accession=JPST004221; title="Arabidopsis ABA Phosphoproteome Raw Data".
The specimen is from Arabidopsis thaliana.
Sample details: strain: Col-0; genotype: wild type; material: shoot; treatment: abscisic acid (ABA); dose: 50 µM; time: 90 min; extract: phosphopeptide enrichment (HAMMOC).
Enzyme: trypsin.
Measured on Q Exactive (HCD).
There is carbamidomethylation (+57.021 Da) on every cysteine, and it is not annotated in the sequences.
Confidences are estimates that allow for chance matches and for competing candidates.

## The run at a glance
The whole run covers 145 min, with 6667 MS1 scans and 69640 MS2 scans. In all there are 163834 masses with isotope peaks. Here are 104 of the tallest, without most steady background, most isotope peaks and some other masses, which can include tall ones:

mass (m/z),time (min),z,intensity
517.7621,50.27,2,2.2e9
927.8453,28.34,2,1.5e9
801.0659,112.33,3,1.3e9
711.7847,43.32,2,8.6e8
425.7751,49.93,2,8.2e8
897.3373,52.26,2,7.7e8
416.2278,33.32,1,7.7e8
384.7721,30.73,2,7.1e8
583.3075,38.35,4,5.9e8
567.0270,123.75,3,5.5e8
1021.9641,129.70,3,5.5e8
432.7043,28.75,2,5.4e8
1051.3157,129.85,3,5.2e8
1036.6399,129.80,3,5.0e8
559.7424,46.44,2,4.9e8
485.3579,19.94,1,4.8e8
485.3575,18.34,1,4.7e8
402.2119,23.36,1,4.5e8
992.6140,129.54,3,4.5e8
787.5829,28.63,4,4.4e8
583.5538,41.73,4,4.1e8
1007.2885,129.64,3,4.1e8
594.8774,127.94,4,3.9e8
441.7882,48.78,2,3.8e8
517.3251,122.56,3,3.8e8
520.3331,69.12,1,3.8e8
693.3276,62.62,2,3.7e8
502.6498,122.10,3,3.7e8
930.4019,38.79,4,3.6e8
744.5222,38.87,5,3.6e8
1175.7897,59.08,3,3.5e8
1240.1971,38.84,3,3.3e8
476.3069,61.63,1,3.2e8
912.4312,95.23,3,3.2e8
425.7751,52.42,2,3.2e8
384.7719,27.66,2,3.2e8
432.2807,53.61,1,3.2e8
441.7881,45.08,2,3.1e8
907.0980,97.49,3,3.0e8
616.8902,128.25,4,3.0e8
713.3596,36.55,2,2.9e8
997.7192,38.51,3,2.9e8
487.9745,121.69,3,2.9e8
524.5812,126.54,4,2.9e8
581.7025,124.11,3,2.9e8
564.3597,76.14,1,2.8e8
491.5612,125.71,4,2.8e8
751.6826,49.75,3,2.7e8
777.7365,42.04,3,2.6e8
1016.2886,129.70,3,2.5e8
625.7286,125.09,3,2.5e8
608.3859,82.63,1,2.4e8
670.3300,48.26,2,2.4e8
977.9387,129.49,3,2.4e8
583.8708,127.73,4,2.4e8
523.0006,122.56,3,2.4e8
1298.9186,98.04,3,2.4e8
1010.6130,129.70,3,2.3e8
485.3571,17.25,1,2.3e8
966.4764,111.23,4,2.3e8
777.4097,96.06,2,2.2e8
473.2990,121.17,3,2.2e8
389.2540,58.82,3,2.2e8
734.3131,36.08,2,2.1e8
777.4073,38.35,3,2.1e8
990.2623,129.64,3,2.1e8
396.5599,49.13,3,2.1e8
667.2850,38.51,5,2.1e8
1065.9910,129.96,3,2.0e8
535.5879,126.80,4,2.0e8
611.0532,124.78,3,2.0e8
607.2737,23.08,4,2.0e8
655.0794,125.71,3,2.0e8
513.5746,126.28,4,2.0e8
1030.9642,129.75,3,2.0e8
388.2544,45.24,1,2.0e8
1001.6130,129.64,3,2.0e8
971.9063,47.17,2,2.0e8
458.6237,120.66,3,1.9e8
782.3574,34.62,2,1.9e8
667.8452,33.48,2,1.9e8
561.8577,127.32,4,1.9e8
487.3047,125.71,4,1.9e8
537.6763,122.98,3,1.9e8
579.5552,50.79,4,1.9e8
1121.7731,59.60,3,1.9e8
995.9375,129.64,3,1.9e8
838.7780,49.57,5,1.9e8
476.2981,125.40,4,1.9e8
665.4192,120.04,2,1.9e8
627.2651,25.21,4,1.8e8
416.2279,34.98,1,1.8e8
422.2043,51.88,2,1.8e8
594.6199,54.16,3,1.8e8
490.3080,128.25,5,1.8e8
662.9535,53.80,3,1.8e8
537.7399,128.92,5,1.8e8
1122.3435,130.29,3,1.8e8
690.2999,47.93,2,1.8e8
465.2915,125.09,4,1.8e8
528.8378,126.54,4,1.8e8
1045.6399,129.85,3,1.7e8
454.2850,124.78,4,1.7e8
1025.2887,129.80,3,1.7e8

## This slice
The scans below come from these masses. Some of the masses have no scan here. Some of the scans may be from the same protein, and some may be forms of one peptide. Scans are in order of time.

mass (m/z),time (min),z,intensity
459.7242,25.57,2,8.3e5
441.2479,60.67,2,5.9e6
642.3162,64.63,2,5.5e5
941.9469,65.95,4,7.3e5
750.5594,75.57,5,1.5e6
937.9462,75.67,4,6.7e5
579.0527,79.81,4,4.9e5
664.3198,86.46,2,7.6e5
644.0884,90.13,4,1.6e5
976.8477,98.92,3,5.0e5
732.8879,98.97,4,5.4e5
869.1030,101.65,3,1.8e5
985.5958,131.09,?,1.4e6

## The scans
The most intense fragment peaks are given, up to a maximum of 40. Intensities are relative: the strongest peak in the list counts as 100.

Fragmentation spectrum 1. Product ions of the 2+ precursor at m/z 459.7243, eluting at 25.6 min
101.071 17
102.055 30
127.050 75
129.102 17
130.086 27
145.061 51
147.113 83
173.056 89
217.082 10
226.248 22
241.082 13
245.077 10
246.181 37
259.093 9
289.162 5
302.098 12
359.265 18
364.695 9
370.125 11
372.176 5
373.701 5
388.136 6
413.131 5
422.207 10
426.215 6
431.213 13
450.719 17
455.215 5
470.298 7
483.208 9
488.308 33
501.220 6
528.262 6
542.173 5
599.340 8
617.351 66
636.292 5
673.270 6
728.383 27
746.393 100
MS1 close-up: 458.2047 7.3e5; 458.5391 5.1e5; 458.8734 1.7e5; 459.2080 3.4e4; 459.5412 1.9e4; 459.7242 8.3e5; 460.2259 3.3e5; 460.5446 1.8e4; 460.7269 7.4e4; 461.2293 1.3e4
Candidate peptides:
#1 GDEEELVK (99%)
Source protein: Oxygen-evolving enhancer protein 1-1, chloroplastic (PSBO1, P23321)
Peak labels:
y1	147.11
y2	246.18
y3	359.27
y4	488.31
y5	617.35
y6	746.39
y6 2+	373.70
y7 2+	431.21
b2	173.06
b3	302.10
b6	673.27
y1-H2O	129.10
y1-NH3	130.09
y4-H2O	470.30
y5-H2O	599.34
y6-H2O	728.38
y6-H2O 2+	364.70
y7-H2O 2+	422.21
b4-H2O	413.13
b5-H2O	542.17
a2	145.06
precursor-H2O 2+	450.72
DE-CO internal	217.08
EE-H2O internal	241.08
DE internal	245.08
EE internal	259.09
EEE-H2O internal	370.13
EEL internal	372.18
EEE internal	388.14
EEEL internal	501.22
imm E	102.06

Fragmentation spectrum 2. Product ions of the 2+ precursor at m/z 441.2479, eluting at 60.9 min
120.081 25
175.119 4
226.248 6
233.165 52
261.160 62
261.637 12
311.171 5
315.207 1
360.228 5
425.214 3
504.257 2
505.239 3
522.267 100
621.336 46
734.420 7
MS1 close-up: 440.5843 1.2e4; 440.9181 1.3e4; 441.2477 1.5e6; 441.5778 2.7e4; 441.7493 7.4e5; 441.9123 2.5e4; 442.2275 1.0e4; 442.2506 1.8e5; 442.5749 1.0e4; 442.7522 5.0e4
Candidate peptides:
#1 FLVPSYR (99%)
Source protein: Oxygen-evolving enhancer protein 1-1, chloroplastic (PSBO1, P23321) (or a close relative)
Peak labels:
y1	175.12
y3	425.21
y4	522.27
y4 2+	261.64
y5	621.34
y5 2+	311.17
y6	734.42
b2	261.16
b3	360.23
y4-H2O	504.26
y4-NH3	505.24
a2	233.17
imm F	120.08

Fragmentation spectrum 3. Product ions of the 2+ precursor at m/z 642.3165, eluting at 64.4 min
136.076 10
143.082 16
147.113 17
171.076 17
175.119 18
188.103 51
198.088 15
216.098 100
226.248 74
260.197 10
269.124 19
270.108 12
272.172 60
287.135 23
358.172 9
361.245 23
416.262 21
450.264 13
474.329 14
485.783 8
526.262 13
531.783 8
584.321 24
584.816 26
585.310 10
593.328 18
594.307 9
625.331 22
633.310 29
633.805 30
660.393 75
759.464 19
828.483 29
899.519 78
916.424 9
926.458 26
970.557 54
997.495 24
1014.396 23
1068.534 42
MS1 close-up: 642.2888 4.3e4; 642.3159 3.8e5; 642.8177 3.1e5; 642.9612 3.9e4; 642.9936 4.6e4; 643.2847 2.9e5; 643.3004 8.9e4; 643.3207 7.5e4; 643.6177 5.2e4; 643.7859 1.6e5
Candidate peptides:
#1 NTAAS[+79.9663]VGEITLK (99%)
Source protein: Oxygen-evolving enhancer protein 1-1, chloroplastic (PSBO1, P23321) (or a close relative)
Peak labels:
y1	147.11
y2	260.20
y3	361.25
y4	474.33
y6	660.39
y7	759.46
y8	926.46
y9	997.50
y10	1068.53
b2	216.10
b3	287.14
b4	358.17
y8-H3PO4	828.48
y9-H3PO4	899.52
y9-H3PO4 2+	450.26
y10-H3PO4	970.56
y10-H3PO4 2+	485.78
b2-H2O	198.09
b3-H2O	269.12
b3-NH3	270.11
b6-H3PO4	526.26
a2	188.10
precursor-H3PO4 2+	593.33
precursor-H2O 2+	633.31
precursor-NH3 2+	633.81
AA internal	143.08

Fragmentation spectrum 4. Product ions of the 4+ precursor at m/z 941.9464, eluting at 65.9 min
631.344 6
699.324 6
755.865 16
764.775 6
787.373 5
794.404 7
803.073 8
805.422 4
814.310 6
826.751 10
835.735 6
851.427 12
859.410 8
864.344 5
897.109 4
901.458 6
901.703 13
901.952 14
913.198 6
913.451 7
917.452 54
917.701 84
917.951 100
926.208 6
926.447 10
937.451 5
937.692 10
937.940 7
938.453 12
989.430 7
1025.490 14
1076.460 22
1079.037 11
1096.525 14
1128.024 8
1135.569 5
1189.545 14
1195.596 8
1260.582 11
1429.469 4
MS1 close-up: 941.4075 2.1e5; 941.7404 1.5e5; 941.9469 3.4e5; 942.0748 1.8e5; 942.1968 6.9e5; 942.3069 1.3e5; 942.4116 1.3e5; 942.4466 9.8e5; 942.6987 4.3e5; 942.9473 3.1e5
Candidate peptides:
#1 S[+79.9663]IADM[+15.9949]IQRPHSAGNRPIAQDIHAISSDTSSEHAR (50%)
#2 SIADM[+15.9949]IQRPHS[+79.9663]AGNRPIAQDIHAISSDTSSEHAR (10%)
#3 other (40%)
Localization is not certain.
Source protein: a variant or close relative of Pumilio homolog 5 (APUM5, Q9LJX4), if the peptide is right
Peak labels for the first candidate:
y7	787.37
y9	989.43
y10	1076.46
y11	1189.55
y12	1260.58
y13 2+	699.32
y14 2+	755.87
b20 2+	1128.02
b22 3+	835.74
b23 3+	859.41
b24 3+	897.11
b8-H3PO4	913.45
b20-H3PO4 2+	1079.04
b21-H3PO4 2+	1135.57
precursor-H3PO4 4+	917.45
precursor-H2O 4+	937.45
precursor-NH3 4+	937.69
precursor-H3PO4 4+ iso1	917.70
precursor-H3PO4 4+ iso2	917.95
precursor-NH3 4+ iso1	937.94

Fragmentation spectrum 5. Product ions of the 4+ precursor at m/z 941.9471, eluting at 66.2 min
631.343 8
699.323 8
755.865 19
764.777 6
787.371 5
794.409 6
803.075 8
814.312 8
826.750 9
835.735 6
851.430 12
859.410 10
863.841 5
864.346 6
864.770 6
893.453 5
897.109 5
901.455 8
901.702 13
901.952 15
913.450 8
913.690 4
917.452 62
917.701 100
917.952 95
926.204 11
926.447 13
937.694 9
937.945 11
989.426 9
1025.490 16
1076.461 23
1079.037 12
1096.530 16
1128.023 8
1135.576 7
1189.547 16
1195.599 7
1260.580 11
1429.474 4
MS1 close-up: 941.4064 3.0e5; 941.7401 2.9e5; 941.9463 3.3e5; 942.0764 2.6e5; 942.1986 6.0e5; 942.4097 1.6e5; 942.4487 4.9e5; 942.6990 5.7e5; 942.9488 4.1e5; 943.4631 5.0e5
Candidate peptides:
#1 S[+79.9663]IADM[+15.9949]IQRPHSAGNRPIAQDIHAISSDTSSEHAR (50%)
#2 SIADM[+15.9949]IQRPHS[+79.9663]AGNRPIAQDIHAISSDTSSEHAR (10%)
#3 other (40%)
Localization is not certain.
Source protein: a variant or close relative of Pumilio homolog 5 (APUM5, Q9LJX4), if the peptide is right
Peak labels for the first candidate:
y7	787.37
y9	989.43
y10	1076.46
y11	1189.55
y12	1260.58
y13 2+	699.32
y14 2+	755.87
b20 2+	1128.02
b22 3+	835.74
b23 3+	859.41
b24 3+	897.11
b8-H3PO4	913.45
b20-H3PO4 2+	1079.04
b21-H3PO4 2+	1135.58
precursor-H3PO4 4+	917.45
precursor-NH3 4+	937.69
precursor-H3PO4 4+ iso1	917.70
precursor-H3PO4 4+ iso2	917.95
precursor-NH3 4+ iso1	937.95

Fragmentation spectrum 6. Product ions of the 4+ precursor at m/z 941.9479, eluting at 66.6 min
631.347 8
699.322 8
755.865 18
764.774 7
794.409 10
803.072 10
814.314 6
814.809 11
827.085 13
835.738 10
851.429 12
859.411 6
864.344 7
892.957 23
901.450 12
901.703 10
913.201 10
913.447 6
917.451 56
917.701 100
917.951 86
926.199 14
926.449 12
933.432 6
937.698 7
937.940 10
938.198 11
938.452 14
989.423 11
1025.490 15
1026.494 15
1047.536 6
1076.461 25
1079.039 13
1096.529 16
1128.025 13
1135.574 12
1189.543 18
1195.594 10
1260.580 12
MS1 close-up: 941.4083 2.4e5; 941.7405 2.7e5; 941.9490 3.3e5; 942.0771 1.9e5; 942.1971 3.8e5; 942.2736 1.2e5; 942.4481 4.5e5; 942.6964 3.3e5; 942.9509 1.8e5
Candidate peptides:
#1 S[+79.9663]IADM[+15.9949]IQRPHSAGNRPIAQDIHAISSDTSSEHAR (50%)
#2 SIADM[+15.9949]IQRPHS[+79.9663]AGNRPIAQDIHAISSDTSSEHAR (10%)
#3 other (40%)
Localization is not certain.
Source protein: a variant or close relative of Pumilio homolog 5 (APUM5, Q9LJX4), if the peptide is right
Peak labels for the first candidate:
y9	989.42
y10	1076.46
y11	1189.54
y12	1260.58
y13 2+	699.32
y14 2+	755.87
b20 2+	1128.03
b22 3+	835.74
b23 3+	859.41
b8-H3PO4	913.45
b20-H3PO4 2+	1079.04
b21-H3PO4 2+	1135.57
precursor-H3PO4 4+	917.45
precursor-H3PO4 4+ iso1	917.70
precursor-H3PO4 4+ iso2	917.95

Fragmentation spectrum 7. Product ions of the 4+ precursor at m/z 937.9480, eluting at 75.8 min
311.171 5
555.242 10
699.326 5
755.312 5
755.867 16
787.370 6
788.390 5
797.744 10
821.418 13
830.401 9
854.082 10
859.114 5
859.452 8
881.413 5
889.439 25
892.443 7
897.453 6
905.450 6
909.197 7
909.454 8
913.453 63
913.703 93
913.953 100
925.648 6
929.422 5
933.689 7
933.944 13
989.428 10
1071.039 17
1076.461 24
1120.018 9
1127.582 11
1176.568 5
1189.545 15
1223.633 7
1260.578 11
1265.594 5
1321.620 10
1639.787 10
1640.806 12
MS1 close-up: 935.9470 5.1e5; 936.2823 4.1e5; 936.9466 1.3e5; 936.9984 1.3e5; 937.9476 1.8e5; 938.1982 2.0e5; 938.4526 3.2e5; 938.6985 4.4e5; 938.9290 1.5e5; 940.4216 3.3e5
Candidate peptides:
#1 S[+79.9663]IADMIQRPHSAGNRPIAQDIHAISSDTSSEHAR (45%)
#2 SIADMIQRPHS[+79.9663]AGNRPIAQDIHAISSDTSSEHAR (15%)
#3 other (40%)
Localization is not certain.
Source protein: a variant or close relative of Pumilio homolog 5 (APUM5, Q9LJX4), if the peptide is right
Peak labels for the first candidate:
y7	787.37
y9	989.43
y10	1076.46
y11	1189.55
y12	1260.58
y13 2+	699.33
y14 2+	755.87
b20 2+	1120.02
b21 2+	1176.57
b22 3+	830.40
b23 3+	854.08
b20-H3PO4 2+	1071.04
b21-H3PO4 2+	1127.58
precursor-H3PO4 4+	913.45
precursor-NH3 4+	933.69
precursor-H3PO4 4+ iso1	913.70
precursor-H3PO4 4+ iso2	913.95
precursor-NH3 4+ iso1	933.94

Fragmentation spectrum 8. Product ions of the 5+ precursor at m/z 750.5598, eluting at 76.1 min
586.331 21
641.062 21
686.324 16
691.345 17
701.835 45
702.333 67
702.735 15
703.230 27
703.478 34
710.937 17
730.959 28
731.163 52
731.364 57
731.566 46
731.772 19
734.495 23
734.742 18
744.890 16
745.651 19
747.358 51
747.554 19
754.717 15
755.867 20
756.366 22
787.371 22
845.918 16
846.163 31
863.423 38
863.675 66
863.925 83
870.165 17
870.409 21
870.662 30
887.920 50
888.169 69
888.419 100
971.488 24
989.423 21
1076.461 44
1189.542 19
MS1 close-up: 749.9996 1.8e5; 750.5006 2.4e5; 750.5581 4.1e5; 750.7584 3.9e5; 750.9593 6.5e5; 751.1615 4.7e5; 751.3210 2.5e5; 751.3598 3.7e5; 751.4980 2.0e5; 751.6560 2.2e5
Candidate peptides:
#1 S[+79.9663]IADMIQRPHSAGNRPIAQDIHAISSDTSSEHAR (45%)
#2 SIADMIQRPHS[+79.9663]AGNRPIAQDIHAISSDTSSEHAR (15%)
#3 other (40%)
Localization is not certain.
Source protein: a variant or close relative of Pumilio homolog 5 (APUM5, Q9LJX4), if the peptide is right
Peak labels for the first candidate:
y6	686.32
y7	787.37
y9	989.42
y10	1076.46
y11	1189.54
y14 2+	755.87
y14-NH3 2+	747.36
precursor-H3PO4 5+	730.96
precursor-H3PO4 5+ iso1	731.16
precursor-H3PO4 5+ iso2	731.36
precursor-H3PO4 5+ iso3	731.57
y14 2+ iso1	756.37

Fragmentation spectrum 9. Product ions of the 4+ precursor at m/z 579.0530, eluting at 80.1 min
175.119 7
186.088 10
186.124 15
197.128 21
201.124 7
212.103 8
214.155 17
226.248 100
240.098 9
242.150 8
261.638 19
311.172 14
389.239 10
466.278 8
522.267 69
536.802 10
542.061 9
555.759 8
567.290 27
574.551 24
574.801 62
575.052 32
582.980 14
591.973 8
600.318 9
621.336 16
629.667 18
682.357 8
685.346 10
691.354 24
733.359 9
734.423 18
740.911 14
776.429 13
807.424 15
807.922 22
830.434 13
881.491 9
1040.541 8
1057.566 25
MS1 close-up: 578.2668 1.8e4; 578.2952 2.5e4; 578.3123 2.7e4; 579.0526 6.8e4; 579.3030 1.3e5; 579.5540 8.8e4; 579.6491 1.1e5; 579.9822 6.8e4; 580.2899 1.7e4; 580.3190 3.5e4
Compared with scan 2, this peptide measures about 1431.70 Da heavier. Recurring here: scan 2's y1, y4, y4 2+, y5, y5 2+ and y6.
Candidate peptides:
#1 QLDASGKPDSFTGKFLVPSYR (90%)
Source protein: Oxygen-evolving enhancer protein 1-1, chloroplastic (PSBO1, P23321)
Peak labels:
y1	175.12
y4	522.27
y4 2+	261.64
y5	621.34
y5 2+	311.17
y6	734.42
y7	881.49
y14 2+	807.42
y16 3+	600.32
y19 3+	691.35
b2	242.15
b7-H2O	682.36
a2	214.16
precursor-H2O 4+	574.55
precursor-NH3 4+	574.80
GK internal	186.12
VP internal	197.13
precursor-NH3 4+ iso1	575.05
y14 2+ iso1	807.92

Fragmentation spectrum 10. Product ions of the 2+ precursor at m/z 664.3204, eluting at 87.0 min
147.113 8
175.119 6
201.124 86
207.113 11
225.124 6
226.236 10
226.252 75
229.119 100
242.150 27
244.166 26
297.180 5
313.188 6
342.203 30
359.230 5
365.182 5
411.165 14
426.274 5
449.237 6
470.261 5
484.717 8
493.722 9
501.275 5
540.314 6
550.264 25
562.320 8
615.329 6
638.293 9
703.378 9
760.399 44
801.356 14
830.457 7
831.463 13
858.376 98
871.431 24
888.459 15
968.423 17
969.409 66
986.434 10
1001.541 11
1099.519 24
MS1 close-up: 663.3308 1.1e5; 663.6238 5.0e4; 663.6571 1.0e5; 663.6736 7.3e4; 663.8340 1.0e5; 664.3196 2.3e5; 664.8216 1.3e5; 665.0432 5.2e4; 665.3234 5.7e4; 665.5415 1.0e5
Candidate peptides:
#1 DLLQGYNLS[+79.9663]PK (99%)
Source protein: Protein OBERON 2 (OBE2, Q9LUB7)
Peak labels:
y1	147.11
y2	244.17
y3	411.17
y5	638.29
y6	801.36
y7	858.38
y8	986.43
y8 2+	493.72
y9	1099.52
y9 2+	550.26
b2	229.12
b3	342.20
b4	470.26
y3-H3PO4	313.19
y4-H3PO4	426.27
y5-H3PO4	540.31
y6-H3PO4	703.38
y7-H3PO4	760.40
y8-H3PO4	888.46
y8-H2O	968.42
y8-NH3	969.41
y8-H2O 2+	484.72
y9-H3PO4	1001.54
y9-H3PO4 2+	501.28
a2	201.12
precursor-H3PO4 2+	615.33
LQ internal	242.15

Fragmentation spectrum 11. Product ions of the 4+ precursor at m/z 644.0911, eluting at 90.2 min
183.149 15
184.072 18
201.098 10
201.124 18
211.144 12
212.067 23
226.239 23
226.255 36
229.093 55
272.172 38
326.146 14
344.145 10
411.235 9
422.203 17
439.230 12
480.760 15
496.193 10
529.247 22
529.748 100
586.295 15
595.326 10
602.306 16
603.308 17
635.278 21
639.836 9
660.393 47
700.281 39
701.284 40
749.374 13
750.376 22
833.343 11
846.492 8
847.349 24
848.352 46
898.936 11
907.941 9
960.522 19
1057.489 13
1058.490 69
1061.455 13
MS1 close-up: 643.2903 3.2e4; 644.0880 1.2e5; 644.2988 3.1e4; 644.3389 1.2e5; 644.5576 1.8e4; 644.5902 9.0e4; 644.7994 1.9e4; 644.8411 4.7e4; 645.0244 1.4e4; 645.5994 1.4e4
Candidate peptides:
#1 GDEEELVKENVKNTAASVGEITLK (60%)
#2 other (40%)
Source protein: Oxygen-evolving enhancer protein 1-1, chloroplastic (PSBO1, P23321), if the peptide is right
Peak labels:
y6	660.39
y8	846.49
b17 2+	907.94
b17-H2O 2+	898.94
precursor-NH3 4+	639.84

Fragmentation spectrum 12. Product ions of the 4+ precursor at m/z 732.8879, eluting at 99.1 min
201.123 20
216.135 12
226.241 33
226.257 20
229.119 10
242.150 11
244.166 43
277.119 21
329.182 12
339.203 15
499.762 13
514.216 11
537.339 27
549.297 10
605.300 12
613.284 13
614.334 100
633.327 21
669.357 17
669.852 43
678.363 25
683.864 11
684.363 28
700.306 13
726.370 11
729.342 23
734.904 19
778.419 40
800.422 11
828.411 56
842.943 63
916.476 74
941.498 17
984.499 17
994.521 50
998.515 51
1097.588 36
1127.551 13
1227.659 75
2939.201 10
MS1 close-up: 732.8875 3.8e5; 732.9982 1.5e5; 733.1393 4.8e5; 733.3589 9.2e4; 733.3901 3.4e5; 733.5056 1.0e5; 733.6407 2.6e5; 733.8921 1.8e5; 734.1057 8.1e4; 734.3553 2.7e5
Candidate peptides:
#1 SKPETGEVIGVFESLQPSDTDLGAKVPK (90%)
Source protein: Oxygen-evolving enhancer protein 1-1, chloroplastic (PSBO1, P23321) (or a close relative)
Peak labels:
y2	244.17
y12	1227.66
y12 2+	614.33
y13 2+	678.36
y14 2+	734.90
y15 2+	778.42
y16 2+	842.94
y17 2+	916.48
y19 2+	994.52
b2	216.14
b7	729.34
b8	828.41
b9	941.50
b10	998.52
b10 2+	499.76
b11	1097.59
b11 2+	549.30
y13-H2O 2+	669.36
y13-NH3 2+	669.85
SL internal	201.12
EV internal	229.12
LQ internal	242.15
FE internal	277.12
SLQ internal	329.18
LQP internal	339.20
PETGE internal	514.22
PETGEV internal	613.28

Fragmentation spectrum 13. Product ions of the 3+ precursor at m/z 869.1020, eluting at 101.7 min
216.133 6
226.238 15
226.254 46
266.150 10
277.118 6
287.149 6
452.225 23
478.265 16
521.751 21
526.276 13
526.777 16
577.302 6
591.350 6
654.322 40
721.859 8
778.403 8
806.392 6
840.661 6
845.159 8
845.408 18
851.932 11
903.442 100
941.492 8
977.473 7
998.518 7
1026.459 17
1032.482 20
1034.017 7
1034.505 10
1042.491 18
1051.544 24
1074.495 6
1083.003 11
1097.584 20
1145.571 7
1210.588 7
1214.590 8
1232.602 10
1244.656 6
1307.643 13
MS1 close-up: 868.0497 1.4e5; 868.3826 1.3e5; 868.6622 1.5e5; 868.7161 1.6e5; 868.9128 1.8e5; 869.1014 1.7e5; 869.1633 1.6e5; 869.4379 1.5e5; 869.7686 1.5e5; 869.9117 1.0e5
Relative to scan 12, this peptide measures about 323.24 Da lighter. The peaks in common include that scan's b2, b9, b10 and b11.
Candidate peptides:
#1 SKPETGEVIGVFESLQ[+0.9840]PSDTDLGAK (90%)
Source protein: Oxygen-evolving enhancer protein 1-1, chloroplastic (PSBO1, P23321) (or a close relative)
Peak labels:
y8	806.39
y9	903.44
y9 2+	452.23
y10	1032.48
y11	1145.57
y12	1232.60
b2	216.13
b9	941.49
b10	998.52
b11	1097.58
b12	1244.66
b16 2+	851.93
y12-H2O	1214.59
b14-H2O 2+	721.86
b15-H2O 2+	778.40
FE internal	277.12

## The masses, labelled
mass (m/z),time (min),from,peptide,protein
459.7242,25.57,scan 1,GDEEELVK,PSBO1
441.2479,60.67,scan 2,FLVPSYR,PSBO1 (or a close relative)
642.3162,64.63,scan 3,NTAAS[+79.9663]VGEITLK,PSBO1 (or a close relative)
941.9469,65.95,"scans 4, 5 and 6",S[+79.9663]IADM[+15.9949]IQRPHSAGNRPIAQDIHAISSDTSSEHAR (uncertain),"a variant or close relative of APUM5, if the peptide is right"
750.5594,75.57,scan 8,S[+79.9663]IADMIQRPHSAGNRPIAQDIHAISSDTSSEHAR (only a guess),"a variant or close relative of APUM5, if the peptide is right"
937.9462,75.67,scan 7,S[+79.9663]IADMIQRPHSAGNRPIAQDIHAISSDTSSEHAR (only a guess),"a variant or close relative of APUM5, if the peptide is right"
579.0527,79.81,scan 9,QLDASGKPDSFTGKFLVPSYR,PSBO1
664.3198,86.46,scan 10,DLLQGYNLS[+79.9663]PK,OBE2
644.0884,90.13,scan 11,GDEEELVKENVKNTAASVGEITLK (uncertain),"PSBO1, if the peptide is right"
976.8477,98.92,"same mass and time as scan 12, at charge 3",SKPETGEVIGVFESLQPSDTDLGAKVPK,PSBO1 (or a close relative)
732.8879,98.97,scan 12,SKPETGEVIGVFESLQPSDTDLGAKVPK,PSBO1 (or a close relative)
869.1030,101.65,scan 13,SKPETGEVIGVFESLQ[+0.9840]PSDTDLGAK,PSBO1 (or a close relative)
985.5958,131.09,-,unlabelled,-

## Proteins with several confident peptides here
- Scans 1, 2, 3, 9, 12 and 13: 6 peptides of Oxygen-evolving enhancer protein 1-1, chloroplastic (PSBO1, P23321). These scans cover residues 217-237, 265-272, 277-288 and 292-319 of its 332 residues. 4 of the peptides could also come from a close relative. Scan 11 may belong here too.